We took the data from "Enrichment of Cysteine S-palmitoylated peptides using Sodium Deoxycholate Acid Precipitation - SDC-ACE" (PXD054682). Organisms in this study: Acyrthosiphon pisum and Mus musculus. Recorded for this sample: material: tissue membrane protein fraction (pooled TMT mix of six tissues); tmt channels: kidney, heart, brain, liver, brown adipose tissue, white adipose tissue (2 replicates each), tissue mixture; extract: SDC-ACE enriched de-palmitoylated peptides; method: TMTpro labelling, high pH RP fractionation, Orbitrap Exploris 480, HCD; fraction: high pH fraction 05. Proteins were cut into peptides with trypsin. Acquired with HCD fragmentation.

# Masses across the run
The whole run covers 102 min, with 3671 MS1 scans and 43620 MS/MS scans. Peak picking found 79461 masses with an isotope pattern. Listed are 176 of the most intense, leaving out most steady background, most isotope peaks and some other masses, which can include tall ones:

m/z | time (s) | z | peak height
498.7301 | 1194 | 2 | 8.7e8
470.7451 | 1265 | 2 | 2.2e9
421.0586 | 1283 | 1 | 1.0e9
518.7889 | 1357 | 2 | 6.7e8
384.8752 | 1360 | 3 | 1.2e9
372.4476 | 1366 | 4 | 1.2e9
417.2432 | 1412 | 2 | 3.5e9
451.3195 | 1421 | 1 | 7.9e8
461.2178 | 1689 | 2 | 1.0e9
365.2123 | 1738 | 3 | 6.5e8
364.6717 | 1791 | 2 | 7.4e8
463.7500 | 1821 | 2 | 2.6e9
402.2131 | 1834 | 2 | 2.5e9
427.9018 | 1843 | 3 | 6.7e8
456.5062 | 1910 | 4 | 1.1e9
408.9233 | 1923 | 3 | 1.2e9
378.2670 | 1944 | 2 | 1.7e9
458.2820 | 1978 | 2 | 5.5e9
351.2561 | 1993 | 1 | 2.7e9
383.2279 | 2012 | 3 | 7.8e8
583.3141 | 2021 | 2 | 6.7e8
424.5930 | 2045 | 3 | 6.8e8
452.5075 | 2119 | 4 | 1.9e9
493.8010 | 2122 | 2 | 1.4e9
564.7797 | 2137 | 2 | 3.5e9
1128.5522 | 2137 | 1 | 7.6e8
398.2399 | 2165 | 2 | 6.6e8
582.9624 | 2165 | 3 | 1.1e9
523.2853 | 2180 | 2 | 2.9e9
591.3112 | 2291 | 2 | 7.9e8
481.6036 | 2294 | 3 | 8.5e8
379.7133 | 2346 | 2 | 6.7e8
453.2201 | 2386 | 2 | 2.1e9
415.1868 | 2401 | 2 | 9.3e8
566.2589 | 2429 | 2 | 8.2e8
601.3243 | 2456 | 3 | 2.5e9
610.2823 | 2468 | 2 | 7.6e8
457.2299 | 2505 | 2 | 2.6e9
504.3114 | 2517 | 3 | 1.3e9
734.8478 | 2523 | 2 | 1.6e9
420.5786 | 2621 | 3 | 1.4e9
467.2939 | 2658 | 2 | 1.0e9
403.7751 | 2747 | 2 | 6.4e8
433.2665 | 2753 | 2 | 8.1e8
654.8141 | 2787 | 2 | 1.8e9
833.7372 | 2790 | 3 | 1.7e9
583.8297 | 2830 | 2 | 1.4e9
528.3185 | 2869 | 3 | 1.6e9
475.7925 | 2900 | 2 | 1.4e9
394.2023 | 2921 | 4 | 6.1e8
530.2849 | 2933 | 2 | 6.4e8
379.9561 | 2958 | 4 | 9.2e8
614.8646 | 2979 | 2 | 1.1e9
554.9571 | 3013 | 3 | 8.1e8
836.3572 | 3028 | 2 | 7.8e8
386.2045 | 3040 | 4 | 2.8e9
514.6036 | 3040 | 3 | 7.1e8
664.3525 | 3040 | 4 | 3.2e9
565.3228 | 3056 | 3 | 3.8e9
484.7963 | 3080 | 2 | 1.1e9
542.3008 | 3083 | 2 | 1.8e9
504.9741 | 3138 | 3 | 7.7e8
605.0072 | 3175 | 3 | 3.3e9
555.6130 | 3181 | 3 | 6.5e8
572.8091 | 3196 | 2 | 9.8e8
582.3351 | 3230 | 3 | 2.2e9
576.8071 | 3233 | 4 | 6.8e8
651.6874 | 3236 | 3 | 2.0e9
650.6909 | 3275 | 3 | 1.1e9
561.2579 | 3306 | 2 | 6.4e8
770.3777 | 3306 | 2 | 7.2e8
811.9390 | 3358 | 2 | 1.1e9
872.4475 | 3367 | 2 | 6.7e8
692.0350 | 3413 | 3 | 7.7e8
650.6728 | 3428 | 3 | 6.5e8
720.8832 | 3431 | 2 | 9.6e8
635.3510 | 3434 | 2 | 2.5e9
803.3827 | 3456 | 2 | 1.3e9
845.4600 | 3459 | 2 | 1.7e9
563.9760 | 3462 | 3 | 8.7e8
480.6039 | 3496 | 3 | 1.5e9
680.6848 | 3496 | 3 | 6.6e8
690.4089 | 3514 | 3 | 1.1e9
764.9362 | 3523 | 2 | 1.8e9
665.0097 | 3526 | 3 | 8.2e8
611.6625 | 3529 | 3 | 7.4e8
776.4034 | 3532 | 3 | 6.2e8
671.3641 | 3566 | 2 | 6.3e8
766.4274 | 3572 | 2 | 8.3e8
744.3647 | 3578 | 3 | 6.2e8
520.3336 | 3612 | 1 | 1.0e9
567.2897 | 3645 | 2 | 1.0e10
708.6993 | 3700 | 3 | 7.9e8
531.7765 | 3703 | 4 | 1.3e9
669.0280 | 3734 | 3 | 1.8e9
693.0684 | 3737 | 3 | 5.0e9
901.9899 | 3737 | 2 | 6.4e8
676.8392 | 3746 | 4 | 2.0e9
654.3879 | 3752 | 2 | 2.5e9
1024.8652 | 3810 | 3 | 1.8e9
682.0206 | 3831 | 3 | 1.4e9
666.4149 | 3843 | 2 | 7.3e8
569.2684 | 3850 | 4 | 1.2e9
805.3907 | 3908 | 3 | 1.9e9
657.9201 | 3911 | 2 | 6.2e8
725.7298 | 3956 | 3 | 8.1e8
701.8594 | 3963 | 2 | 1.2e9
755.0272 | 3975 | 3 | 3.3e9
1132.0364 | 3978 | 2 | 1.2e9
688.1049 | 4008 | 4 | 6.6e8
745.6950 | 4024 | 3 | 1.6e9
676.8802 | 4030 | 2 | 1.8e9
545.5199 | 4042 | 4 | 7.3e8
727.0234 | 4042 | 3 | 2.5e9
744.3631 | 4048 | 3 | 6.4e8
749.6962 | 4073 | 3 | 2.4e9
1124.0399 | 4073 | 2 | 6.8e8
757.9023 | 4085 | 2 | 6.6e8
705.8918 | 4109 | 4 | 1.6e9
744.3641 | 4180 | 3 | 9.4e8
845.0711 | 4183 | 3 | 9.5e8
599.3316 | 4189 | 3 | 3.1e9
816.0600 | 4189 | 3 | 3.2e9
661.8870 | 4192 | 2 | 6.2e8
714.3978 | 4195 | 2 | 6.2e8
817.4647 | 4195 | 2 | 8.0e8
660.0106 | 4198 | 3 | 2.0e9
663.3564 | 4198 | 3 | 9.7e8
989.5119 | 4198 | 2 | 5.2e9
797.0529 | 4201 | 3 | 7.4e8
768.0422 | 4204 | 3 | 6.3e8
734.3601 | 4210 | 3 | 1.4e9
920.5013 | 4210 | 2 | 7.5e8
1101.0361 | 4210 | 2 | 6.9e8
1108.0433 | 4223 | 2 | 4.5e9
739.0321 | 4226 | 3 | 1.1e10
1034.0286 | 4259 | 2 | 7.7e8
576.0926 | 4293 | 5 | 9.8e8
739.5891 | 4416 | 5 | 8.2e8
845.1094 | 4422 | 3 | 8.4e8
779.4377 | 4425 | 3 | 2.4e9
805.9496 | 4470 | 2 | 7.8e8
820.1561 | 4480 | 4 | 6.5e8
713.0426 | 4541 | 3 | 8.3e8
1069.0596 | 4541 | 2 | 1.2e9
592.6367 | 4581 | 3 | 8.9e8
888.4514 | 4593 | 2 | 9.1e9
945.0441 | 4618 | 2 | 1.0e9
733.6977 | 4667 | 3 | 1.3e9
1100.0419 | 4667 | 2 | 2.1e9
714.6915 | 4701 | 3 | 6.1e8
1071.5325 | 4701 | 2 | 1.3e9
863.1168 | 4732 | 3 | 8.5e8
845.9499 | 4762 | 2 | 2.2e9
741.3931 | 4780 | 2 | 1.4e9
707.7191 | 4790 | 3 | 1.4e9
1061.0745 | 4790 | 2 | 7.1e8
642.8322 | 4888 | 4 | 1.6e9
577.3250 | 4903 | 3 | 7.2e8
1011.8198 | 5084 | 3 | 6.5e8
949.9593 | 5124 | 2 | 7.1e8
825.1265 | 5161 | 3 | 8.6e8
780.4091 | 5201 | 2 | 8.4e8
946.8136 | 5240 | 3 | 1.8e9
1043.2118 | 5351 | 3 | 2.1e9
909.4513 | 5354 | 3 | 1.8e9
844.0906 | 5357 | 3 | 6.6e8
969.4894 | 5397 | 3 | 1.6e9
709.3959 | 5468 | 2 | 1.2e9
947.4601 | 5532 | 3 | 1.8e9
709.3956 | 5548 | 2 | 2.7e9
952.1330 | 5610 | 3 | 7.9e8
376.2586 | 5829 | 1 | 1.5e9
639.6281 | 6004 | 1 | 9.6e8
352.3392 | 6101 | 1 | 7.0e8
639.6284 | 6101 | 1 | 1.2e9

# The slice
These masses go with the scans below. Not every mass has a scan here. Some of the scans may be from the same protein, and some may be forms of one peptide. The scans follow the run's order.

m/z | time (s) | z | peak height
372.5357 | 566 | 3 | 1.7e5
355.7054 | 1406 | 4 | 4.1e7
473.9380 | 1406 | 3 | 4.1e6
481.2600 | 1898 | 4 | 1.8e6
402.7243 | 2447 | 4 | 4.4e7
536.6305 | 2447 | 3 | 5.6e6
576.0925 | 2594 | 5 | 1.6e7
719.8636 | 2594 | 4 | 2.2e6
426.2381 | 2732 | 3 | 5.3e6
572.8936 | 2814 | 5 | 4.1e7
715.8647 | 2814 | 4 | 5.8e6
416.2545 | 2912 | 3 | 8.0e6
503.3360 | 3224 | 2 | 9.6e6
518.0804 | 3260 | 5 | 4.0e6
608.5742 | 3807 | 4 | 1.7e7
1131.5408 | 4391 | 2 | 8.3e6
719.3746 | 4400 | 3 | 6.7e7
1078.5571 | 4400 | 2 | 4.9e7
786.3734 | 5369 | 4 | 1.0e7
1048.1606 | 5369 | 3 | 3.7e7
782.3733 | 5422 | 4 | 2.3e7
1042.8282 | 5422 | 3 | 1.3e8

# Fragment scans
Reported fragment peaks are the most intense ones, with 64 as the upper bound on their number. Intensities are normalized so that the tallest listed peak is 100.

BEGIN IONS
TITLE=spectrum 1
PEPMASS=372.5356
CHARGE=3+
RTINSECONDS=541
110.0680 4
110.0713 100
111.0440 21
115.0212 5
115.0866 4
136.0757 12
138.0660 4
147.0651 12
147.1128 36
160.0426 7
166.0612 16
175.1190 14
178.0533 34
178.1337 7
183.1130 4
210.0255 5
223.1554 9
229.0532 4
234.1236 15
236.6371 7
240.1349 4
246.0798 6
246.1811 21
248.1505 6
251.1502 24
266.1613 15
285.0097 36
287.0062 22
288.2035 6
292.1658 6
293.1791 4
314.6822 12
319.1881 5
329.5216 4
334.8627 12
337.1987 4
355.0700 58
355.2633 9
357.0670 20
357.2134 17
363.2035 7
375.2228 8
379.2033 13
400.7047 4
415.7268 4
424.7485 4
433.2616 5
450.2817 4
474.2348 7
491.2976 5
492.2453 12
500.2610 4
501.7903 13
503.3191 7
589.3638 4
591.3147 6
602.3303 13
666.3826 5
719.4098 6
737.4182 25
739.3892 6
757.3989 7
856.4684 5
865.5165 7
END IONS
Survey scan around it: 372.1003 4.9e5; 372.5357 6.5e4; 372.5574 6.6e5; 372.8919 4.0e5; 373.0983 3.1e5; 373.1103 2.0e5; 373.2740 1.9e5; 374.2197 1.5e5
ID: ERERQELR
Reliability: possible, 50%
Other candidates: other (possible, 50%)
Protein: Vacuolar protein sorting-associated protein 35 (Vps35, Q9EQH3) (or a close relative), if the peptide is right
Labelled peaks:
175.1190 → y(1)
288.2035 → y(2)
329.5216 → y(7) 3+
415.7268 → y(6) 2+

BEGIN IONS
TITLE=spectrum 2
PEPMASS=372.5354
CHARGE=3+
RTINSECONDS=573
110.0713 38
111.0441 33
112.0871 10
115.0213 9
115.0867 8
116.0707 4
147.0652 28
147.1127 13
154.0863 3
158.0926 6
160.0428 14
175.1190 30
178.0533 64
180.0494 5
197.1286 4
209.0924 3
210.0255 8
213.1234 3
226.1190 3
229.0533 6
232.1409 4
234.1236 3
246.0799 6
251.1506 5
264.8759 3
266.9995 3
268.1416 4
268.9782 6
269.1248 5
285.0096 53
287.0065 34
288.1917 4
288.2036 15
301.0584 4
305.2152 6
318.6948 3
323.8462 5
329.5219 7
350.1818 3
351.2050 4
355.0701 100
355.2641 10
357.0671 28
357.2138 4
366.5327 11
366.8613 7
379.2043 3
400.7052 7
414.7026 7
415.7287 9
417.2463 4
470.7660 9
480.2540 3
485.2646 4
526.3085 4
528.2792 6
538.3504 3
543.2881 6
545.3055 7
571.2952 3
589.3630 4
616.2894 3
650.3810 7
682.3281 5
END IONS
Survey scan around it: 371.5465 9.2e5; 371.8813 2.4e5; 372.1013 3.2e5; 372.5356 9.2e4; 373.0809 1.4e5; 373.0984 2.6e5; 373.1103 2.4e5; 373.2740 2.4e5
ID: ERERQELR
Reliability: confident, 99%
Protein: Vacuolar protein sorting-associated protein 35 (Vps35, Q9EQH3) (or a close relative)
Labelled peaks:
112.0871 → immonium R-NH3
158.0926 → y(1)-NH3
175.1190 → y(1)
268.1416 → b(2)-H2O
269.1248 → b(2)-NH3
288.2036 → y(2)
329.5219 → y(7) 3+
350.1818 → b(5) 2+
351.2050 → y(5) 2+
366.5327 → precursor-H2O 3+
366.8613 → precursor-NH3 3+
414.7026 → b(6) 2+
415.7287 → y(6) 2+
417.2463 → y(3)
485.2646 → y(7)-NH3 2+
528.2792 → y(4)-NH3
545.3055 → y(4)
571.2952 → b(4)
682.3281 → b(5)-NH3

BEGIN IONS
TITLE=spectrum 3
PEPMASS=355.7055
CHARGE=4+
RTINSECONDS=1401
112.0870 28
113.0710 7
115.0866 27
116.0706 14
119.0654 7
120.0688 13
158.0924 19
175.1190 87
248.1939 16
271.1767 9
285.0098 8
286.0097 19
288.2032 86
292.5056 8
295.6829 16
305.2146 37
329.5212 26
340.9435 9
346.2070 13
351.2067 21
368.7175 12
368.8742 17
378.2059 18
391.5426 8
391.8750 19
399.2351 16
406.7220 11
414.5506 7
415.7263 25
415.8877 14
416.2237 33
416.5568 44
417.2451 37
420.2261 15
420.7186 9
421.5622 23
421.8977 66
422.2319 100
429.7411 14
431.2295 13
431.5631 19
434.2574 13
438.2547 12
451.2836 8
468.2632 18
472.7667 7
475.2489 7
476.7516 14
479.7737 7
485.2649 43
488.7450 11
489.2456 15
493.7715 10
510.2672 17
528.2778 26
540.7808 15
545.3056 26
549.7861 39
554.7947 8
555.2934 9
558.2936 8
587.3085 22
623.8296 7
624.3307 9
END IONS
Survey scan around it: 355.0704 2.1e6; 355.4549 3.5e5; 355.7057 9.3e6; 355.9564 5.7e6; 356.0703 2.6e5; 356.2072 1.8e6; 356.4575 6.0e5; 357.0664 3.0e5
Compared with scan 2, this peptide measures about 304.21 Da heavier. Recurring here: that scan's y(1), y(2), y(3), y(4), y(5) 2+, y(6) 2+ and y(7) 3+.
ID: [TMTpro]-ERERQELR
Reliability: confident, 99%
Protein: Vacuolar protein sorting-associated protein 35 (Vps35, Q9EQH3) (or a close relative)
Labelled peaks:
112.0870 → immonium R-NH3
158.0924 → y(1)-NH3
175.1190 → y(1)
271.1767 → y(2)-NH3
288.2032 → y(2)
292.5056 → b(4) 3+
295.6829 → b(2) 2+
305.2146 → cleaved tag
329.5212 → y(7) 3+
351.2067 → y(5) 2+
378.2059 → b(6) 3+
399.2351 → y(3)-H2O
406.7220 → y(6)-H2O 2+
415.7263 → y(6) 2+
417.2451 → y(3)
429.7411 → b(4)-NH3 2+
434.2574 → b(1)
438.2547 → b(4) 2+
485.2649 → y(7)-NH3 2+
528.2778 → y(4)-NH3
545.3056 → y(4)
558.2936 → b(6)-NH3 2+

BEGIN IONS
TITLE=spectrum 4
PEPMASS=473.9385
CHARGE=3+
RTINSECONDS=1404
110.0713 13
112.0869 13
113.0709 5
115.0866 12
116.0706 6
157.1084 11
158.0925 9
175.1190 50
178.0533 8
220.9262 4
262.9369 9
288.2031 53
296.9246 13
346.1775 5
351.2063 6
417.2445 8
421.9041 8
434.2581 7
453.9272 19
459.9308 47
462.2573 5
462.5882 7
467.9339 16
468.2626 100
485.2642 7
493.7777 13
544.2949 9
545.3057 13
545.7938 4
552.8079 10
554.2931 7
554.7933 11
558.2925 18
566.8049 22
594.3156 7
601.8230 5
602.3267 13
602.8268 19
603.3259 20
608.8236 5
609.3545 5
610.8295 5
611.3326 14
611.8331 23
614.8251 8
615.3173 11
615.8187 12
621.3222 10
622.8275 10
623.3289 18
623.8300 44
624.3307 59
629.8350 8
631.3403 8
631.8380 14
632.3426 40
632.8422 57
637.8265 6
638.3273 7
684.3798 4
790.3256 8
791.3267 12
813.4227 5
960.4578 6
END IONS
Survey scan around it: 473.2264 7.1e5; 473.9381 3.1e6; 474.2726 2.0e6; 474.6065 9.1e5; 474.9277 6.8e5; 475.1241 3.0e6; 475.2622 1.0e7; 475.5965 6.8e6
The same neutral mass as scan 3, at another charge and at about the same time. Recurring here: that scan's b(1), y(1), y(2), y(3), y(4) and y(5) 2+.
ID: [TMTpro]-ERERQELR
Reliability: confident, 99%
Protein: Vacuolar protein sorting-associated protein 35 (Vps35, Q9EQH3) (or a close relative)
Labelled peaks:
112.0869 → immonium R-NH3
157.1084 → y(1)-H2O
158.0925 → y(1)-NH3
175.1190 → y(1)
288.2031 → y(2)
351.2063 → y(5) 2+
417.2445 → y(3)
434.2581 → b(1)
467.9339 → precursor-H2O 3+
468.2626 → precursor-NH3 3+
485.2642 → y(7)-NH3 2+
493.7777 → y(7) 2+
545.3057 → y(4)
558.2925 → b(6)-NH3 2+
566.8049 → b(6) 2+
684.3798 → y(5)-NH3
813.4227 → y(6)-NH3

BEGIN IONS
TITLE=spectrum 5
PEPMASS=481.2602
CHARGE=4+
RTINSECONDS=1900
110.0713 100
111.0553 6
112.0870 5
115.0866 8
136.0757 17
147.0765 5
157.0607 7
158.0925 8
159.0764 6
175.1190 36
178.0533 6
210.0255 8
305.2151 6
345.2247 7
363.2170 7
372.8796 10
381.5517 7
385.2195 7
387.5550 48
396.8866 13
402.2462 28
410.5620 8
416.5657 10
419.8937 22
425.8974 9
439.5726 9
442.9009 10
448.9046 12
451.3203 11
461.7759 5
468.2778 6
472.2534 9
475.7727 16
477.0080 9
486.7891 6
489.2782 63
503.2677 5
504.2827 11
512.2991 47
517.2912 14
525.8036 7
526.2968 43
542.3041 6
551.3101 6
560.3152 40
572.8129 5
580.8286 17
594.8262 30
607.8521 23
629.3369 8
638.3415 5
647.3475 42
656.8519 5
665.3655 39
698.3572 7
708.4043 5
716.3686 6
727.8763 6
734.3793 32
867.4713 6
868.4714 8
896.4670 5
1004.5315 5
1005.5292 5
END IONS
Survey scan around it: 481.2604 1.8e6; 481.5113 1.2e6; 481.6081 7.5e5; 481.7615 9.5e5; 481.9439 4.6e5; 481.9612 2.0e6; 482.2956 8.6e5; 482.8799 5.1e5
ID: [TMTpro]-YTRPQTHSSASGGIR
Reliability: confident, 99%
Protein: Calmodulin-regulated spectrin-associated protein 2 (Camsap2, Q8C1B1)
Labelled peaks:
110.0713 → immonium H
112.0870 → immonium R-NH3
136.0757 → immonium Y
158.0925 → y(1)-NH3
159.0764 → internal SA
175.1190 → y(1)
305.2151 → cleaved tag
345.2247 → y(3)
363.2170 → b(3) 2+
385.2195 → y(4)-NH3
396.8866 → b(7) 3+
402.2462 → y(4)
425.8974 → b(8) 3+
468.2778 → b(1)
472.2534 → y(5)-NH3
475.7727 → b(5) 2+
477.0080 → precursor-NH3 4+
489.2782 → y(5)
517.2912 → b(6)-H2O 2+
526.2968 → b(6) 2+
542.3041 → y(6)-H2O
551.3101 → b(2)-H2O
560.3152 → y(6)
594.8262 → b(7) 2+
629.3369 → y(7)-H2O
638.3415 → b(8) 2+
647.3475 → y(7)
708.4043 → b(3)-NH3
716.3686 → y(8)-H2O
727.8763 → y(14) 2+
734.3793 → y(8)

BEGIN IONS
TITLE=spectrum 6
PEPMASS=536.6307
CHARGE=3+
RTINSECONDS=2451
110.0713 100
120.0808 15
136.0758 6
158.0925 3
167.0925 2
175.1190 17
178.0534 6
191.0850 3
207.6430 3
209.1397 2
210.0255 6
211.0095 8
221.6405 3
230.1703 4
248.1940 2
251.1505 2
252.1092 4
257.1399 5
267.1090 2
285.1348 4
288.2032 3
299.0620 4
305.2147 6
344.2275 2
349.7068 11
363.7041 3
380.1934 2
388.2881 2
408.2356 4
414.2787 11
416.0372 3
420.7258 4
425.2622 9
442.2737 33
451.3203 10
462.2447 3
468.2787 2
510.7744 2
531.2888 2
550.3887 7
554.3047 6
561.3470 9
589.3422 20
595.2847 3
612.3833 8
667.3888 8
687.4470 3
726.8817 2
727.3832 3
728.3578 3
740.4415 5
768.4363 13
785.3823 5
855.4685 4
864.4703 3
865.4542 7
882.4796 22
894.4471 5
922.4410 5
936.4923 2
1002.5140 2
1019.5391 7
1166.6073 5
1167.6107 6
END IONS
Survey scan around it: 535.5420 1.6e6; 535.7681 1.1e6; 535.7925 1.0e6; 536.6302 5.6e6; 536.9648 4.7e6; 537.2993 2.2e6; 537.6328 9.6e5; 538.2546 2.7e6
ID: [TMTpro]-HFHNTLEHLR
Reliability: confident, 99%
Protein: Vacuolar protein sorting-associated protein 35 (Vps35, Q9EQH3)
Labelled peaks:
110.0713 → immonium H
120.0808 → immonium F
158.0925 → y(1)-NH3
175.1190 → y(1)
221.6405 → b(1) 2+
251.1505 → internal HL
252.1092 → internal HN
257.1399 → internal FH-CO
267.1090 → internal EH
285.1348 → internal FH
288.2032 → y(2)
305.2147 → cleaved tag
363.7041 → b(3) 2+
380.1934 → internal LEH
408.2356 → y(3)-NH3
414.2787 → a(1)
420.7258 → b(4) 2+
425.2622 → y(3)
442.2737 → b(1)
462.2447 → b(5)-H2O 2+
554.3047 → y(4)
561.3470 → a(2)
589.3422 → b(2)
667.3888 → y(5)
768.4363 → y(6)
864.4703 → y(7)-H2O
865.4542 → y(7)-NH3
882.4796 → y(7)
1002.5140 → y(8)-NH3
1019.5391 → y(8)
1166.6073 → y(9)
1167.6107 → y(9) M+1

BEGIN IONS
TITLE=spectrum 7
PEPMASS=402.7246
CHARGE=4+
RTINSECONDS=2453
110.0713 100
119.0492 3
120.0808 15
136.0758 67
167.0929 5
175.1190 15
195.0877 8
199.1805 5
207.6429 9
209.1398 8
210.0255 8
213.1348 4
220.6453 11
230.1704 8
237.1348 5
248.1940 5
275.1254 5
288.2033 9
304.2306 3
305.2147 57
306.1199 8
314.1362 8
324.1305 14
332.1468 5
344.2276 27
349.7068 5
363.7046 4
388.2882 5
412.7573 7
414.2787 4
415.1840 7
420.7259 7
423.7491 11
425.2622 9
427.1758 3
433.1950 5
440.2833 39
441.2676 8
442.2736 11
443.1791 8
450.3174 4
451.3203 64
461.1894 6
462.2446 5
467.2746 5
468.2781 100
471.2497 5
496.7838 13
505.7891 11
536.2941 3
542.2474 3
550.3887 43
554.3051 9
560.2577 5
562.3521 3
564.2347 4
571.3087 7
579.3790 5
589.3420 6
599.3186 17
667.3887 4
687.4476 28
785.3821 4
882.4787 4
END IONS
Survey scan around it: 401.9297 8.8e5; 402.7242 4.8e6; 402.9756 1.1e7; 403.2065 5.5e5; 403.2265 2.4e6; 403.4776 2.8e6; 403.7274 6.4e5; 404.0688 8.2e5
Same neutral mass as scan 6, at another charge and at about the same time. The peaks in common include scan 6's b(3) 2+, b(4) 2+, y(1), y(2), y(3), y(4), y(5) and y(7).
ID: [TMTpro]-HFHNTLEHLR
Reliability: confident, 99%
Protein: Vacuolar protein sorting-associated protein 35 (Vps35, Q9EQH3)
Labelled peaks:
110.0713 → immonium H
120.0808 → immonium F
175.1190 → y(1)
213.1348 → y(3) 2+
288.2033 → y(2)
305.2147 → cleaved tag
363.7046 → b(3) 2+
414.2787 → a(1)
420.7259 → b(4) 2+
425.2622 → y(3)
442.2736 → b(1)
462.2446 → b(5)-H2O 2+
471.2497 → b(5) 2+
536.2941 → y(4)-H2O
554.3051 → y(4)
589.3420 → b(2)
667.3887 → y(5)
882.4787 → y(7)

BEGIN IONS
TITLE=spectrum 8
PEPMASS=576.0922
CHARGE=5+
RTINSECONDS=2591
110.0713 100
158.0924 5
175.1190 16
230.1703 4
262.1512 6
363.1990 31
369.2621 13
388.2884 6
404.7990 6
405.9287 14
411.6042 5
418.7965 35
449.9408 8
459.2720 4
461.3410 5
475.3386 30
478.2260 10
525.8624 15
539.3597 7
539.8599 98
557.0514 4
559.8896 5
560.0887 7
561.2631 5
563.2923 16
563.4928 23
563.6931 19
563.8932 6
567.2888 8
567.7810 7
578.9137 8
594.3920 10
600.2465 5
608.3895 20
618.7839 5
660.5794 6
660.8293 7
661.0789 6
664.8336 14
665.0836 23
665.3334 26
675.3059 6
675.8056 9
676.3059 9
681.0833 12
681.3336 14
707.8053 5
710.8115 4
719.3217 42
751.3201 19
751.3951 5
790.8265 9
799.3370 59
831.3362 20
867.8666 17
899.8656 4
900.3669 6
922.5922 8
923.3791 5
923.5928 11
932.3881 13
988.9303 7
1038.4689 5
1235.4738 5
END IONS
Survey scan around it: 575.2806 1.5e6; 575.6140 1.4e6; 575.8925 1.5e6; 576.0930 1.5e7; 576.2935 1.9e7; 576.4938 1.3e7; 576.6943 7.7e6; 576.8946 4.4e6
ID: [TMTpro]-K[TMTpro]VIEHC[Carbamidomethyl]SNFREENM[Oxidation]DTSR
Reliability: confident, 99%
Protein: Protein zer-1 homolog (Zer1, Q80ZJ6)
Labelled peaks:
110.0713 → immonium H
158.0924 → y(1)-NH3
175.1190 → y(1)
262.1512 → y(2)
363.1990 → y(3)
369.2621 → b(1) 2+
405.9287 → b(5) 3+
418.7965 → b(2) 2+
459.2720 → b(6) 3+
475.3386 → b(3) 2+
478.2260 → y(4)
539.8599 → b(4) 2+
561.2631 → y(5)-CH4SO
563.2923 → precursor-CH4SO 5+
563.4928 → precursor-CH4SO 5+ M+1
563.6931 → precursor-CH4SO 5+ M+2
563.8932 → precursor-CH4SO 5+ M+3
600.2465 → y(14) 3+
608.3895 → b(5) 2+
675.3059 → y(6)-CH4SO
675.8056 → y(11)-CH4SO 2+
676.3059 → y(11)-CH4SO 2+ M+1
707.8053 → y(11) 2+
719.3217 → y(12)-CH4SO 2+
751.3201 → y(12) 2+
751.3951 → b(13) 3+
799.3370 → y(13)-CH4SO 2+
831.3362 → y(13) 2+
867.8666 → y(14)-CH4SO 2+
899.8656 → y(14) 2+
900.3669 → y(14) 2+ M+1

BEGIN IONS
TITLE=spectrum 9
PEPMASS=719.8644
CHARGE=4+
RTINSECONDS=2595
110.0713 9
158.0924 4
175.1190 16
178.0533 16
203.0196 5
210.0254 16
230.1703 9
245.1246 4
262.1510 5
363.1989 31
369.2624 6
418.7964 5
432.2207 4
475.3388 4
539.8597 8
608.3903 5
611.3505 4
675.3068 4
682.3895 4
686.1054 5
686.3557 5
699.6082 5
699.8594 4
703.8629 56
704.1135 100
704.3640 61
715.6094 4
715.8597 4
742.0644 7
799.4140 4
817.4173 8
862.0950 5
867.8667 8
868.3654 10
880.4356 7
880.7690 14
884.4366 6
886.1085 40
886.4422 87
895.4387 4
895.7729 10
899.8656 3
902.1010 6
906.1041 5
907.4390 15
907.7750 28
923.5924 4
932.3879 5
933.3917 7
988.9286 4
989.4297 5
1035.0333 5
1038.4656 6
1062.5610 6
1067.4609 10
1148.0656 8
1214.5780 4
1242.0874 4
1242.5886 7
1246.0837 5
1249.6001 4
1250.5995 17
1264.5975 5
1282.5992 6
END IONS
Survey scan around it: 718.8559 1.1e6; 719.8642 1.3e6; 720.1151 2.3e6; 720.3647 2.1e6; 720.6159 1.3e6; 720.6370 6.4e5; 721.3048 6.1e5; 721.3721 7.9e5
Same neutral mass as scan 8, at another charge and at about the same time. Shared peaks include scan 8's b(2) 2+, b(3) 2+, b(4) 2+, b(5) 2+, y(1), y(2), y(3) and y(14) 2+.
ID: [TMTpro]-K[TMTpro]VIEHC[Carbamidomethyl]SNFREENM[Oxidation]DTSR
Reliability: probable, 90%
Protein: Protein zer-1 homolog (Zer1, Q80ZJ6)
Labelled peaks:
110.0713 → immonium H
158.0924 → y(1)-NH3
175.1190 → y(1)
245.1246 → y(2)-NH3
262.1510 → y(2)
363.1989 → y(3)
369.2624 → b(1) 2+
418.7964 → b(2) 2+
475.3388 → b(3) 2+
539.8597 → b(4) 2+
608.3903 → b(5) 2+
675.3068 → y(6)-CH4SO
703.8629 → precursor-CH4SO 4+
704.1135 → precursor-CH4SO 4+ M+1
704.3640 → precursor-CH4SO 4+ M+2
715.6094 → precursor-NH3 4+
715.8597 → precursor-NH3 4+ M+1
867.8667 → y(14)-CH4SO 2+
868.3654 → y(14)-CH4SO 2+ M+1
899.8656 → y(14) 2+
933.3917 → y(8)-CH4SO

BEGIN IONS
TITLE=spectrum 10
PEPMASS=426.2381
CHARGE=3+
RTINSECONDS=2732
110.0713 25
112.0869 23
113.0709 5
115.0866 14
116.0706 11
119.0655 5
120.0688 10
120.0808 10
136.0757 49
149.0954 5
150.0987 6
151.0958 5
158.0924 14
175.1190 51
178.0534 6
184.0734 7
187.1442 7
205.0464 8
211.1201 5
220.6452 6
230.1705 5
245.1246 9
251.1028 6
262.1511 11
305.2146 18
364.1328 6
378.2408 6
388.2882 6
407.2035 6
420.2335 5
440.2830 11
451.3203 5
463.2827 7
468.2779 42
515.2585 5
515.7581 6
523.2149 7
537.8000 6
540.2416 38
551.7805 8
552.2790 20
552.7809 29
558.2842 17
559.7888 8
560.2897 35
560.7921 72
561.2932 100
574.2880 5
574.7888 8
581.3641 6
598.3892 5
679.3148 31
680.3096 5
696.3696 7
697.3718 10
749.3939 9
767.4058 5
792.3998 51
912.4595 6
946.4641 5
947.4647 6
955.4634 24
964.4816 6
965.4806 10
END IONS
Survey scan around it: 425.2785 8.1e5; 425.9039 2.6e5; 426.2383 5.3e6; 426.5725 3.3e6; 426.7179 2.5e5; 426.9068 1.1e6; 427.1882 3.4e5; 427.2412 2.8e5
ID: [TMTpro]-YLRDYSR
Reliability: probable, 95%
Protein: T-complex protein 1 subunit eta (Cct7, P80313)
Labelled peaks:
112.0869 → immonium R-NH3
136.0757 → immonium Y
158.0924 → y(1)-NH3
175.1190 → y(1)
245.1246 → y(2)-NH3
262.1511 → y(2)
305.2146 → cleaved tag
407.2035 → y(3)-H2O
420.2335 → precursor-H2O 3+
440.2830 → a(1)
468.2779 → b(1)
523.2149 → y(4)-NH3
540.2416 → y(4)
581.3641 → b(2)
679.3148 → y(5)-NH3
792.3998 → y(6)-NH3

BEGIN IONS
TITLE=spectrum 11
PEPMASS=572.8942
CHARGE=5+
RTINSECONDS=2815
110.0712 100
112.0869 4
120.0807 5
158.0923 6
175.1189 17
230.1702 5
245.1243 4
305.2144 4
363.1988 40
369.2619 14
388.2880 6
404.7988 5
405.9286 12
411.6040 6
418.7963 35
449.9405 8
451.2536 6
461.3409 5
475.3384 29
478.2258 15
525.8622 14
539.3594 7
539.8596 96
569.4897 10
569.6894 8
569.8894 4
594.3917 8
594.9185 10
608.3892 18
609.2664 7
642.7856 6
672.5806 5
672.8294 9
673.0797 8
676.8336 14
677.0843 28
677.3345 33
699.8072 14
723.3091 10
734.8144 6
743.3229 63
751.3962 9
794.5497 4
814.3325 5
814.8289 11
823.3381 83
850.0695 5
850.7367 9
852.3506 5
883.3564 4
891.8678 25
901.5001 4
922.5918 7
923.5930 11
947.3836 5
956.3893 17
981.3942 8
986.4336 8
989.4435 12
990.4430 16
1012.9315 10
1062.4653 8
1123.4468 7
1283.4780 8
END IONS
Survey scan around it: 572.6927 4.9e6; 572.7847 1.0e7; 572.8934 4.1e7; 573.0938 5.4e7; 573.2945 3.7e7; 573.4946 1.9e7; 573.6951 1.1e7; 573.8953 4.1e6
Against scan 8, the neutral mass is about 15.99 Da lighter. The peaks in common include scan 8's b(3) 2+, b(4) 2+, b(5) 2+, b(5) 3+, b(13) 3+, y(1), y(3) and y(4). Moved by the same mass, divided by the ion's charge: that scan's y(11) 2+ to 699.8072, y(12) 2+ to 743.3229, y(13) 2+ to 823.3381, y(14) 2+ to 891.8678, y(14) 3+ to 594.9185.
ID: [TMTpro]-K[TMTpro]VIEHC[Carbamidomethyl]SNFREENMDTSR
Reliability: confident, 99%
Protein: Protein zer-1 homolog (Zer1, Q80ZJ6)
Labelled peaks:
110.0712 → immonium H
112.0869 → immonium R-NH3
120.0807 → immonium F
158.0923 → y(1)-NH3
175.1189 → y(1)
245.1243 → y(2)-NH3
305.2144 → cleaved tag
363.1988 → y(3)
369.2619 → b(1) 2+
405.9286 → b(5) 3+
418.7963 → b(2) 2+
475.3384 → b(3) 2+
478.2258 → y(4)
539.8596 → b(4) 2+
569.4897 → precursor-NH3 5+
569.6894 → precursor-NH3 5+ M+1
569.8894 → precursor-NH3 5+ M+2
594.9185 → y(14) 3+
608.3892 → b(5) 2+
609.2664 → y(5)
642.7856 → y(10) 2+
699.8072 → y(11) 2+
723.3091 → y(6)
734.8144 → y(12)-NH3 2+
743.3229 → y(12) 2+
751.3962 → b(13) 3+
814.3325 → y(13)-H2O 2+
814.8289 → y(13)-NH3 2+
823.3381 → y(13) 2+
852.3506 → y(7)
883.3564 → y(14)-NH3 2+
891.8678 → y(14) 2+
947.3836 → y(15)-H2O 2+
956.3893 → y(15) 2+
981.3942 → y(8)
1012.9315 → y(16) 2+
1062.4653 → y(17) 2+

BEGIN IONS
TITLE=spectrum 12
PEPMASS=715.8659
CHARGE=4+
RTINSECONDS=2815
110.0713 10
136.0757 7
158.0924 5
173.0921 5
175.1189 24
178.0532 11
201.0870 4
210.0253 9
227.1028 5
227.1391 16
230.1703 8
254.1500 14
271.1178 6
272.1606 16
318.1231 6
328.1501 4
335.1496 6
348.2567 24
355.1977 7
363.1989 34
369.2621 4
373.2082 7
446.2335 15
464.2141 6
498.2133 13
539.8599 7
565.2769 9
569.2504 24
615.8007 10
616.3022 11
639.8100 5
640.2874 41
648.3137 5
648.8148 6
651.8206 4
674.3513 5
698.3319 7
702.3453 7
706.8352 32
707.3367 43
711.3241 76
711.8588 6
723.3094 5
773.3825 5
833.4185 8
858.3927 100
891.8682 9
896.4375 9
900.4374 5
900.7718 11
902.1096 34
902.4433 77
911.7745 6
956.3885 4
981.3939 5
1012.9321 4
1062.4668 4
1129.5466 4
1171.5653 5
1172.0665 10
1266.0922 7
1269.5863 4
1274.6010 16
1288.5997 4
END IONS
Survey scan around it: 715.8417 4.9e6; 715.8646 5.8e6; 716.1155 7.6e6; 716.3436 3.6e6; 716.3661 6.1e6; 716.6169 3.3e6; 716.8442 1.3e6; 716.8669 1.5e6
Same neutral mass as scan 11, in a different charge state and at about the same time. Shared peaks include that scan's y(1), y(3), y(6), y(8), y(14) 2+, y(15) 2+, y(16) 2+ and y(17) 2+.
ID: [TMTpro]-K[TMTpro]VIEHC[Carbamidomethyl]SNFREENMDTSR
Reliability: confident, 99%
Protein: Protein zer-1 homolog (Zer1, Q80ZJ6)
Labelled peaks:
110.0713 → immonium H
158.0924 → y(1)-NH3
175.1189 → y(1)
363.1989 → y(3)
369.2621 → b(1) 2+
539.8599 → b(4) 2+
569.2504 → y(9) 2+
723.3094 → y(6)
833.4185 → b(15) 3+
891.8682 → y(14) 2+
956.3885 → y(15) 2+
981.3939 → y(8)
1012.9321 → y(16) 2+
1062.4668 → y(17) 2+

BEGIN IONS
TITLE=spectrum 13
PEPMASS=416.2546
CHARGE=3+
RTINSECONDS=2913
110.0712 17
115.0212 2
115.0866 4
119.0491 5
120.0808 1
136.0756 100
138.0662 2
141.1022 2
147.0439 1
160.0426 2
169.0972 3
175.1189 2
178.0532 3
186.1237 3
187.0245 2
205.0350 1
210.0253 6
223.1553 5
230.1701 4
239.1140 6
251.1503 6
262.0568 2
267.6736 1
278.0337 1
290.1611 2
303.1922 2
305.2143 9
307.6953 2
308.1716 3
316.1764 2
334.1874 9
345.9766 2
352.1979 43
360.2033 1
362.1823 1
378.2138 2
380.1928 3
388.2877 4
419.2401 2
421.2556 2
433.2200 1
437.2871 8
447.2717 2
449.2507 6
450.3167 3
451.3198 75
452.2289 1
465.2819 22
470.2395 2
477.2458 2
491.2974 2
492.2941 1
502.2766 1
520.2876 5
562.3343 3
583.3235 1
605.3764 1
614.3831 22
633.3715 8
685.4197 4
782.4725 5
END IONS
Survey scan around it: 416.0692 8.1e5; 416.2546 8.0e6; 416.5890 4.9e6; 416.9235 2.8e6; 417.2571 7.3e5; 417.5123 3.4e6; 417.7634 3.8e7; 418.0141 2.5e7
ID: LTHIPAYK[TMTpro]
Reliability: probable, 95%
Protein: Protein zer-1 homolog (Zer1, Q80ZJ6)
Labelled peaks:
110.0712 → immonium H
136.0756 → immonium Y
141.1022 → internal PA-CO
169.0972 → internal PA
223.1553 → internal HI-CO
239.1140 → internal TH
251.1503 → internal HI
305.2143 → cleaved tag
307.6953 → y(2) 2+
334.1874 → b(3)-H2O
352.1979 → b(3)
419.2401 → internal HIPA
437.2871 → a(4)
447.2717 → b(4)-H2O
449.2507 → internal THIP
451.3198 → y(1)
465.2819 → b(4)
562.3343 → b(5)
605.3764 → a(6)
614.3831 → y(2)
633.3715 → b(6)
685.4197 → y(3)
782.4725 → y(4)

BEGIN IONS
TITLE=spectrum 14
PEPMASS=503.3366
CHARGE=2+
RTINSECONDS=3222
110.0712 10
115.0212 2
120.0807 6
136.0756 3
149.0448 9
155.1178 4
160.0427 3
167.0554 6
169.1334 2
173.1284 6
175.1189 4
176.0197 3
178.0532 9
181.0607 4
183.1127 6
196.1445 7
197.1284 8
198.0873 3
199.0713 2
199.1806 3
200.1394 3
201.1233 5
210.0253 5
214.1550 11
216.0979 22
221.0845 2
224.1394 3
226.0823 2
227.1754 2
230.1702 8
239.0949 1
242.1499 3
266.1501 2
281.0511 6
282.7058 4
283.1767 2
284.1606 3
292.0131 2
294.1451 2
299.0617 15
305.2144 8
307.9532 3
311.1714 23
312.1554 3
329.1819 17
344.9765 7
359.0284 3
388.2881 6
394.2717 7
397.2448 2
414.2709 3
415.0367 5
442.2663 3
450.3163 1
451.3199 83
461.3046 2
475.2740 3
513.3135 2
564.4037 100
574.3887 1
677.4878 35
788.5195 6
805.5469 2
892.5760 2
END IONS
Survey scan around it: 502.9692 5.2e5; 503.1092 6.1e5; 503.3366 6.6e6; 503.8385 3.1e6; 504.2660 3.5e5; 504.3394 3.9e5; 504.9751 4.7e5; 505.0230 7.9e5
ID: AGSLILK[TMTpro]
Reliability: probable, 90%
Protein: Calmodulin-regulated spectrin-associated protein 2 (Camsap2, Q8C1B1)
Labelled peaks:
173.1284 → internal SL-CO
183.1127 → internal SL-H2O
198.0873 → b(3)-H2O
199.1806 → internal LI-CO
201.1233 → internal SL
216.0979 → b(3)
227.1754 → internal LI
305.2144 → cleaved tag
311.1714 → b(4)-H2O
329.1819 → b(4)
414.2709 → a(5)
442.2663 → b(5)
451.3199 → y(1)
564.4037 → y(2)
677.4878 → y(3)

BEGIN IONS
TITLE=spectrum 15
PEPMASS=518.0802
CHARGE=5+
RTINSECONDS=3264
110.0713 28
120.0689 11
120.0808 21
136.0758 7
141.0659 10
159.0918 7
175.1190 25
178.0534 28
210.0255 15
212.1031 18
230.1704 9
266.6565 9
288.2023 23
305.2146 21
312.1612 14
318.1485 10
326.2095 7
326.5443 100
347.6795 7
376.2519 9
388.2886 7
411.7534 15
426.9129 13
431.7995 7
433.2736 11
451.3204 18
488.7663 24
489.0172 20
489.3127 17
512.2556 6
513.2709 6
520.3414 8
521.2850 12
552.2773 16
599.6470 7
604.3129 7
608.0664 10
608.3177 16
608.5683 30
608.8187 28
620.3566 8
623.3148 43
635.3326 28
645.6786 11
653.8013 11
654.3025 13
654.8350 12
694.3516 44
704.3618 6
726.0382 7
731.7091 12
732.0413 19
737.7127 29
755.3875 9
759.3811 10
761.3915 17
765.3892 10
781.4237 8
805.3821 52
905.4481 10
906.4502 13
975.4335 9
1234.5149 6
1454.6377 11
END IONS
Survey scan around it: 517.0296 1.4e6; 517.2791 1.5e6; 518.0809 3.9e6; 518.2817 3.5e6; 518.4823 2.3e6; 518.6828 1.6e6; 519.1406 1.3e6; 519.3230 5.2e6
ID: [TMTpro]-AGSDSFRPGEWDDRK[TMTpro]VR
Reliability: confident, 99%
Protein: Protein lifeguard 3 (Tmbim1, Q8BJZ3)
Labelled peaks:
120.0808 → immonium F
159.0918 → immonium W
175.1190 → y(1)
288.2023 → y(4) 3+
305.2146 → cleaved tag
326.5443 → y(5) 3+
376.2519 → b(1)
426.9129 → y(7) 3+
431.7995 → y(4) 2+
433.2736 → b(2)
489.3127 → y(5) 2+
513.2709 → b(7) 2+
521.2850 → y(10) 3+
635.3326 → b(4)
654.8350 → b(10) 2+
737.7127 → y(16) 3+
781.4237 → y(10) 2+
805.3821 → b(12) 2+

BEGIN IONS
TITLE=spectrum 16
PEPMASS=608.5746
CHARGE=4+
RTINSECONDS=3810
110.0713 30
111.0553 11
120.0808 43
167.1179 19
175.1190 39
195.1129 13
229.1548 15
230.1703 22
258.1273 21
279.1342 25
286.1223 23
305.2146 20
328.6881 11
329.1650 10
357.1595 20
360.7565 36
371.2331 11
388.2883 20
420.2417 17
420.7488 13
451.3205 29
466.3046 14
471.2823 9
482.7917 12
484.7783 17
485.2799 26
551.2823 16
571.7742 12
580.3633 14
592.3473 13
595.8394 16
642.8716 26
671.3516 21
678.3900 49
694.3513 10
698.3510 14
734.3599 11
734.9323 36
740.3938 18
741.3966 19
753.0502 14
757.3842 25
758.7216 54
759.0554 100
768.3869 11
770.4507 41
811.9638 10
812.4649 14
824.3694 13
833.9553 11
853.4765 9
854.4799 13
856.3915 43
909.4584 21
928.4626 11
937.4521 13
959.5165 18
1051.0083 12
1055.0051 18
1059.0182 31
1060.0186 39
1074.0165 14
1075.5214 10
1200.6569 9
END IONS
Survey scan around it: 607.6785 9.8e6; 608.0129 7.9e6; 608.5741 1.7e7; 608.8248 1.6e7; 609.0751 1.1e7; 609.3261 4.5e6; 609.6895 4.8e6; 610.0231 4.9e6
ID: [TMTpro]-DMFC[Carbamidomethyl]AGRVPEEDLK[TMTpro]R
Reliability: confident, 99%
Protein: T-complex protein 1 subunit eta (Cct7, P80313)
Labelled peaks:
120.0808 → immonium F
175.1190 → y(1)
305.2146 → cleaved tag
360.7565 → y(3) 2+
420.2417 → b(1)
482.7917 → y(5) 2+
551.2823 → b(2)
571.7742 → b(7) 2+
595.8394 → y(7) 2+
671.3516 → y(14) 3+
698.3510 → b(3)
734.3599 → b(10) 2+
856.3915 → b(12) 2+

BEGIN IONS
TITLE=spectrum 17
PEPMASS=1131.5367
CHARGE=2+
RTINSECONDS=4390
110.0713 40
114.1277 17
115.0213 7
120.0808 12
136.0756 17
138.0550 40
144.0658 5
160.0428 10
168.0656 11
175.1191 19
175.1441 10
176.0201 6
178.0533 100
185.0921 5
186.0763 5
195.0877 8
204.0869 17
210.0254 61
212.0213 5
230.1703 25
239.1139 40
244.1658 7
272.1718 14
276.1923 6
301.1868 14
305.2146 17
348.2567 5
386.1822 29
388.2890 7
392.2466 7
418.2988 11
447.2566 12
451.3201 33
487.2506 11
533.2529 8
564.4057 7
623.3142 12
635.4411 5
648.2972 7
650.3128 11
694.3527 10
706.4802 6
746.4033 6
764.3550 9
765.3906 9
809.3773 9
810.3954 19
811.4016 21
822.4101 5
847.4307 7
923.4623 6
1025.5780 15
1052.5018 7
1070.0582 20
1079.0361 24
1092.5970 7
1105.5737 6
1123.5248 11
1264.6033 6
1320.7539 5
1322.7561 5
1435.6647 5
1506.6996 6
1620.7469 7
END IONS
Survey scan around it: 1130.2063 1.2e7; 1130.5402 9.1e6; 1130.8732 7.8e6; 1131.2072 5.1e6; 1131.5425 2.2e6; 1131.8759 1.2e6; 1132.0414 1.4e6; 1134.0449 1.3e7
ID: unassigned

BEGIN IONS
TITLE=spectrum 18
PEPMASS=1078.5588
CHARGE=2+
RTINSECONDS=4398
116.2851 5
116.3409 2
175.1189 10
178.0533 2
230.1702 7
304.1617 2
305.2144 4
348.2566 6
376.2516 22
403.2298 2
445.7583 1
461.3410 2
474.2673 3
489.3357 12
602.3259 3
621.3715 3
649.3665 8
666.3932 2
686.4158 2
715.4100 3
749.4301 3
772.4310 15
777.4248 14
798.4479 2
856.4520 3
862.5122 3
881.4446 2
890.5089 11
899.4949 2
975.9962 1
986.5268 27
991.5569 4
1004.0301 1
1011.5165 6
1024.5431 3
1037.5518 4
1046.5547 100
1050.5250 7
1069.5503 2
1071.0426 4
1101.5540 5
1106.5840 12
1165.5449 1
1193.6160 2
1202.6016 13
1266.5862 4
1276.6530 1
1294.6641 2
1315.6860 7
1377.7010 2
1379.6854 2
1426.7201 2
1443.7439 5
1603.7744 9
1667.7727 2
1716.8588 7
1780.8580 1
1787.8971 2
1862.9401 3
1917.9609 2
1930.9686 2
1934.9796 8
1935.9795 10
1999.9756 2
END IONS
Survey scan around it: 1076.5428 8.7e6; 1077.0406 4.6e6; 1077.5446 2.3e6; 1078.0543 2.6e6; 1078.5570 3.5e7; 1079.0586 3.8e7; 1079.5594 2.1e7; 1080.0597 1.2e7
ID: [TMTpro]-ALC[Carbamidomethyl]QITDSTM[Oxidation]LQAVER
Reliability: confident, 99%
Protein: Coatomer subunit gamma-1 (Copg1, Q9QZE5)
Labelled peaks:
175.1189 → y(1)
304.1617 → y(2)
305.2144 → cleaved tag
348.2566 → a(1)
376.2516 → b(1)
403.2298 → y(3)
461.3410 → a(2)
474.2673 → y(4)
489.3357 → b(2)
602.3259 → y(5)
621.3715 → a(3)
649.3665 → b(3)
715.4100 → y(6)
749.4301 → a(4)
777.4248 → b(4)
798.4479 → y(7)-CH4SO
862.5122 → a(5)
890.5089 → b(5)
899.4949 → y(8)-CH4SO
986.5268 → y(9)-CH4SO
991.5569 → b(6)
1046.5547 → precursor-CH4SO 2+
1050.5250 → y(9)
1069.5503 → precursor-H2O 2+
1101.5540 → y(10)-CH4SO
1106.5840 → b(7)
1165.5449 → y(10)
1193.6160 → b(8)
1202.6016 → y(11)-CH4SO
1276.6530 → b(9)-H2O
1294.6641 → b(9)
1315.6860 → y(12)-CH4SO
1377.7010 → b(10)-CH4SO
1379.6854 → y(12)
1443.7439 → y(13)-CH4SO
1603.7744 → y(14)-CH4SO
1667.7727 → y(14)
1716.8588 → y(15)-CH4SO
1780.8580 → y(15)

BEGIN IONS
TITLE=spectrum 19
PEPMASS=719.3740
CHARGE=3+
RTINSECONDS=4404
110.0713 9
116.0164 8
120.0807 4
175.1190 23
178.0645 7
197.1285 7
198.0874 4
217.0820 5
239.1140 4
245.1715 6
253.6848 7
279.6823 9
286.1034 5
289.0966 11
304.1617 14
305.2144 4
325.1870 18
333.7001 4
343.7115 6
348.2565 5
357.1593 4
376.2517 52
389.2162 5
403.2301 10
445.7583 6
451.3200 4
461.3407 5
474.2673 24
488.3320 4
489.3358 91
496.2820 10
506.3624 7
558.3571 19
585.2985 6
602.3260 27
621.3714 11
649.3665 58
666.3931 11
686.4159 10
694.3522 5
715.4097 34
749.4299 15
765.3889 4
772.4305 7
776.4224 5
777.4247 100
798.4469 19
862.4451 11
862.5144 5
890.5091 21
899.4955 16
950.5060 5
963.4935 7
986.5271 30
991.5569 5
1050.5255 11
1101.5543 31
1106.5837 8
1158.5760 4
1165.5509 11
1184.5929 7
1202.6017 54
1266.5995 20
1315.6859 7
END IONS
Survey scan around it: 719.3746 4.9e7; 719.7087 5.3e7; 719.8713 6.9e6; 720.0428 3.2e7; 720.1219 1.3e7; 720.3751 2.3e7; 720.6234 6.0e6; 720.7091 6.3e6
The same neutral mass as scan 18, in a different charge state and at about the same time. Recurring here: scan 18's y(1), y(2), y(3), y(4), y(5), y(6), y(9) and y(10).
ID: [TMTpro]-ALC[Carbamidomethyl]QITDSTM[Oxidation]LQAVER
Reliability: confident, 99%
Protein: Coatomer subunit gamma-1 (Copg1, Q9QZE5)
Labelled peaks:
175.1190 → y(1)
217.0820 → internal TD
289.0966 → internal C[Carbamidomethyl]Q
304.1617 → y(2)
305.2144 → cleaved tag
348.2565 → a(1)
376.2517 → b(1)
403.2301 → y(3)
461.3407 → a(2)
474.2673 → y(4)
489.3358 → b(2)
585.2985 → y(5)-NH3
602.3260 → y(5)
621.3714 → a(3)
649.3665 → b(3)
715.4097 → y(6)
749.4299 → a(4)
777.4247 → b(4)
798.4469 → y(7)-CH4SO
862.4451 → y(7)
862.5144 → a(5)
890.5091 → b(5)
899.4955 → y(8)-CH4SO
963.4935 → y(8)
986.5271 → y(9)-CH4SO
991.5569 → b(6)
1050.5255 → y(9)
1101.5543 → y(10)-CH4SO
1106.5837 → b(7)
1165.5509 → y(10)
1202.6017 → y(11)-CH4SO
1266.5995 → y(11)
1315.6859 → y(12)-CH4SO

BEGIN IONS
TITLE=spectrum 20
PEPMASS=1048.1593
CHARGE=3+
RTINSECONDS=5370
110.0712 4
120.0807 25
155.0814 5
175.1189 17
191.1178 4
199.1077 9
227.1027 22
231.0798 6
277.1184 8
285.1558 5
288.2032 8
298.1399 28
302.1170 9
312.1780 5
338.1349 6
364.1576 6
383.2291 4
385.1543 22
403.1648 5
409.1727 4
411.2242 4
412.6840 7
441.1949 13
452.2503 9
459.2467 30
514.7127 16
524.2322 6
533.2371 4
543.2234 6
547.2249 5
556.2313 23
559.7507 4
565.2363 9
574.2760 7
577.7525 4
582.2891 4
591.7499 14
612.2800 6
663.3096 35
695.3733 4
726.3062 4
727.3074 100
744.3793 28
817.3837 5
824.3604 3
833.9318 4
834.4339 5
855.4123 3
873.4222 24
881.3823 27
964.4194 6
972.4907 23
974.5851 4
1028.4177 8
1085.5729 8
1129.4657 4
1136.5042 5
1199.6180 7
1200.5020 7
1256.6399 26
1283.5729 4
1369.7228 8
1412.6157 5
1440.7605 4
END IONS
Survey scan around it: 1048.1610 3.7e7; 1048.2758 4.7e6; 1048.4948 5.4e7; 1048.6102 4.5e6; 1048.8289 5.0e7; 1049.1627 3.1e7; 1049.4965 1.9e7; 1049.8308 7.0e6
ID: [TMTpro]-M[Oxidation]C[Carbamidomethyl]DPGM[Oxidation]TAFEPEALGNLVEGLDFHR
Reliability: confident, 99%
Protein: Calcium/calmodulin-dependent protein kinase type II subunit alpha (Camk2a, P11798)
Labelled peaks:
110.0712 → immonium H
120.0807 → immonium F
155.0814 → internal PG
175.1189 → y(1)
199.1077 → internal EP-CO
227.1027 → internal EP
277.1184 → internal FE
285.1558 → internal LGN
298.1399 → internal PEA
302.1170 → internal PGM[Oxidation]
312.1780 → y(2)
403.1648 → internal PGM[Oxidation]T
411.2242 → internal PEAL
452.2503 → b(1)
459.2467 → y(3)
574.2760 → y(4)
582.2891 → internal PEALGN
612.2800 → b(2)
663.3096 → b(3)-CH4SO
727.3074 → b(3)
744.3793 → y(6)
817.3837 → b(5)-CH4SO
824.3604 → b(4)
833.9318 → y(15) 2+
834.4339 → y(15) 2+ M+1
855.4123 → y(7)-H2O
873.4222 → y(7)
881.3823 → b(5)
964.4194 → b(6)-CH4SO
972.4907 → y(8)
1028.4177 → b(6)
1085.5729 → y(9)
1129.4657 → b(7)
1136.5042 → b(8)-CH4SO
1199.6180 → y(10)
1200.5020 → b(8)
1256.6399 → y(11)
1283.5729 → b(9)-CH4SO
1369.7228 → y(12)
1412.6157 → b(10)-CH4SO
1440.7605 → y(13)

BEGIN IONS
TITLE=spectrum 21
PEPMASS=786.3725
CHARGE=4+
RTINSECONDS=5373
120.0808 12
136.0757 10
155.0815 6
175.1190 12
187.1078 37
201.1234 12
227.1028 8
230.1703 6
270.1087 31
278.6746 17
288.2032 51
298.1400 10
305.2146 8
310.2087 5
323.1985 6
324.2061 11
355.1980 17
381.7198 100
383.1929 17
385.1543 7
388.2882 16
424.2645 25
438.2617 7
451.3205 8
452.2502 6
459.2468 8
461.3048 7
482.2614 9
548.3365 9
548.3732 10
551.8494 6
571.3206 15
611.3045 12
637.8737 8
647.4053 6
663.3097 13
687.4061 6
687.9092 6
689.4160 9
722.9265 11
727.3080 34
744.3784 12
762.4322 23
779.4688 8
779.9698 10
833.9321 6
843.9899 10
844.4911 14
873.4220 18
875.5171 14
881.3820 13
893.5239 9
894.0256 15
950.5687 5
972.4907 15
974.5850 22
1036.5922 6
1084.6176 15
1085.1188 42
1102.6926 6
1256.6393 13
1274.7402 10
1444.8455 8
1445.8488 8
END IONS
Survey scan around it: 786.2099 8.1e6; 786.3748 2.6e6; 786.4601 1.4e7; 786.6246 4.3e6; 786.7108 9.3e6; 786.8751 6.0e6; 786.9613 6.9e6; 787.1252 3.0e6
The same neutral mass as scan 20, at another charge and at about the same time. The peaks in common include that scan's b(5), y(1), y(3), y(6), y(7), y(8), y(11) and y(15) 2+.
ID: [TMTpro]-M[Oxidation]C[Carbamidomethyl]DPGM[Oxidation]TAFEPEALGNLVEGLDFHR
Reliability: probable, 90%
Protein: Calcium/calmodulin-dependent protein kinase type II subunit alpha (Camk2a, P11798)
Labelled peaks:
120.0808 → immonium F
175.1190 → y(1)
305.2146 → cleaved tag
452.2502 → b(1)
459.2468 → y(3)
663.3097 → b(3)-CH4SO
727.3080 → b(3)
744.3784 → y(6)
833.9321 → y(15) 2+
873.4220 → y(7)
881.3820 → b(5)
972.4907 → y(8)
1256.6393 → y(11)

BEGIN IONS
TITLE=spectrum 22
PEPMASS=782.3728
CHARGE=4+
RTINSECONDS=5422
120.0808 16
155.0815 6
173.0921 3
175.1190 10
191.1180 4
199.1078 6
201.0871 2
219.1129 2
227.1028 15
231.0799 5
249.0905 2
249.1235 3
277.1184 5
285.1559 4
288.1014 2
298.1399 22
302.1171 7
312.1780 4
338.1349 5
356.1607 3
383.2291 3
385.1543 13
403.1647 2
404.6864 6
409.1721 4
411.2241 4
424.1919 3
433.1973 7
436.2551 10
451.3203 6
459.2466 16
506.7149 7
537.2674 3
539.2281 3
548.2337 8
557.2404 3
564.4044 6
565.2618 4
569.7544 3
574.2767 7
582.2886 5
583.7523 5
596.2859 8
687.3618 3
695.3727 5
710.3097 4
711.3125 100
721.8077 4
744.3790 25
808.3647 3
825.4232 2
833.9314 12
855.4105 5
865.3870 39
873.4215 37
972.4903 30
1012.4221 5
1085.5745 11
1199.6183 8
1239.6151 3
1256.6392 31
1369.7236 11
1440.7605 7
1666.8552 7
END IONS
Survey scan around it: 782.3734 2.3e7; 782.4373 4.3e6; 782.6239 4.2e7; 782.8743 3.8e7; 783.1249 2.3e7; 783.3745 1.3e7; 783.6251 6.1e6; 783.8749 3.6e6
Against scan 20, this peptide measures about 15.99 Da lighter. The peaks in common include that scan's y(7), y(8), y(9), y(10), y(11), y(12), y(13) and y(15) 2+. Shifted by that mass: that scan's b(1) to 436.2551, b(2) to 596.2859, b(3) to 711.3125, b(4) to 808.3647, b(5) to 865.3870.
ID: [TMTpro]-MC[Carbamidomethyl]DPGM[Oxidation]TAFEPEALGNLVEGLDFHR
Reliability: confident, 99%
Protein: Calcium/calmodulin-dependent protein kinase type II subunit alpha (Camk2a, P11798)
Labelled peaks:
120.0808 → immonium F
155.0815 → internal PG
173.0921 → internal TA
175.1190 → y(1)
191.1180 → internal AF-CO
199.1078 → internal EP-CO
201.0871 → internal EA
219.1129 → internal AF
227.1028 → internal EP
231.0799 → internal M[Oxidation]T-H2O
249.0905 → internal M[Oxidation]T
249.1235 → internal FE-CO
277.1184 → internal FE
285.1559 → internal LGN
298.1399 → internal PEA
302.1171 → internal PGM[Oxidation]
312.1780 → y(2)
403.1647 → internal PGM[Oxidation]T
411.2241 → internal PEAL
436.2551 → b(1)
459.2466 → y(3)
574.2767 → y(4)
582.2886 → internal PEALGN
596.2859 → b(2)
687.3618 → y(5)
711.3125 → b(3)
744.3790 → y(6)
808.3647 → b(4)
825.4232 → y(15)-NH3 2+
833.9314 → y(15) 2+
855.4105 → y(7)-H2O
865.3870 → b(5)
873.4215 → y(7)
972.4903 → y(8)
1012.4221 → b(6)
1085.5745 → y(9)
1199.6183 → y(10)
1239.6151 → y(11)-NH3
1256.6392 → y(11)
1369.7236 → y(12)
1440.7605 → y(13)
1666.8552 → y(15)

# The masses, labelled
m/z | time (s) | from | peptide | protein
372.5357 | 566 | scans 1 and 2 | ERERQELR | Vps35 (or a close relative)
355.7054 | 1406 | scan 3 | [TMTpro]-ERERQELR | Vps35 (or a close relative)
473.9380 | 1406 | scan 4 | [TMTpro]-ERERQELR | Vps35 (or a close relative)
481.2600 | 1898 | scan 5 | [TMTpro]-YTRPQTHSSASGGIR | Camsap2
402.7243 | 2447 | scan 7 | [TMTpro]-HFHNTLEHLR | Vps35
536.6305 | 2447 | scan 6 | [TMTpro]-HFHNTLEHLR | Vps35
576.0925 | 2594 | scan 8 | [TMTpro]-K[TMTpro]VIEHC[Carbamidomethyl]SNFREENM[Oxidation]DTSR | Zer1
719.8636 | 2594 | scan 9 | [TMTpro]-K[TMTpro]VIEHC[Carbamidomethyl]SNFREENM[Oxidation]DTSR | Zer1
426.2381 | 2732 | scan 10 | [TMTpro]-YLRDYSR | Cct7
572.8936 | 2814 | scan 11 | [TMTpro]-K[TMTpro]VIEHC[Carbamidomethyl]SNFREENMDTSR | Zer1
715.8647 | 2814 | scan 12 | [TMTpro]-K[TMTpro]VIEHC[Carbamidomethyl]SNFREENMDTSR | Zer1
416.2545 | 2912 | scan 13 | LTHIPAYK[TMTpro] | Zer1
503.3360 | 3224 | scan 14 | AGSLILK[TMTpro] | Camsap2
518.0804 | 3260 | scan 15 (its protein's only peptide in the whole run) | [TMTpro]-AGSDSFRPGEWDDRK[TMTpro]VR | Tmbim1 (rests on one peptide)
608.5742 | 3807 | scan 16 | [TMTpro]-DMFC[Carbamidomethyl]AGRVPEEDLK[TMTpro]R | Cct7
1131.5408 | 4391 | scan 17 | unknown | -
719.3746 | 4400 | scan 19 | [TMTpro]-ALC[Carbamidomethyl]QITDSTM[Oxidation]LQAVER | Copg1
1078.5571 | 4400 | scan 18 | [TMTpro]-ALC[Carbamidomethyl]QITDSTM[Oxidation]LQAVER | Copg1
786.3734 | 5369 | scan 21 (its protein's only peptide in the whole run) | [TMTpro]-M[Oxidation]C[Carbamidomethyl]DPGM[Oxidation]TAFEPEALGNLVEGLDFHR | Camk2a (rests on one peptide)
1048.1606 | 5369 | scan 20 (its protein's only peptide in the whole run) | [TMTpro]-M[Oxidation]C[Carbamidomethyl]DPGM[Oxidation]TAFEPEALGNLVEGLDFHR | Camk2a (rests on one peptide)
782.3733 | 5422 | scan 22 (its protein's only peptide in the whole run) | [TMTpro]-MC[Carbamidomethyl]DPGM[Oxidation]TAFEPEALGNLVEGLDFHR | Camk2a (rests on one peptide)
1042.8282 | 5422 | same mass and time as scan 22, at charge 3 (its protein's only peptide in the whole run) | [TMTpro]-MC[Carbamidomethyl]DPGM[Oxidation]TAFEPEALGNLVEGLDFHR | Camk2a (rests on one peptide)

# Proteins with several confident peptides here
- Scans 2, 3, 4, 6 and 7: 2 peptides of Vacuolar protein sorting-associated protein 35 (Vps35, Q9EQH3). These scans cover residues 210-217 and 769-778 of its 796 residues. 1 of the peptides could also come from a close relative. Scan 1 may belong here too.
- Scans 5 and 14: 2 peptides of Calmodulin-regulated spectrin-associated protein 2 (Camsap2, Q8C1B1). These scans cover residues 84-90 and 373-387 of its 1461 residues.
- Scans 8, 9, 11, 12 and 13: 2 peptides of Protein zer-1 homolog (Zer1, Q80ZJ6). These scans cover residues 352-359 and 762-779 of its 779 residues.
- Scans 10 and 16: 2 peptides of T-complex protein 1 subunit eta (Cct7, P80313). These scans cover residues 307-321 and 419-425 of its 544 residues.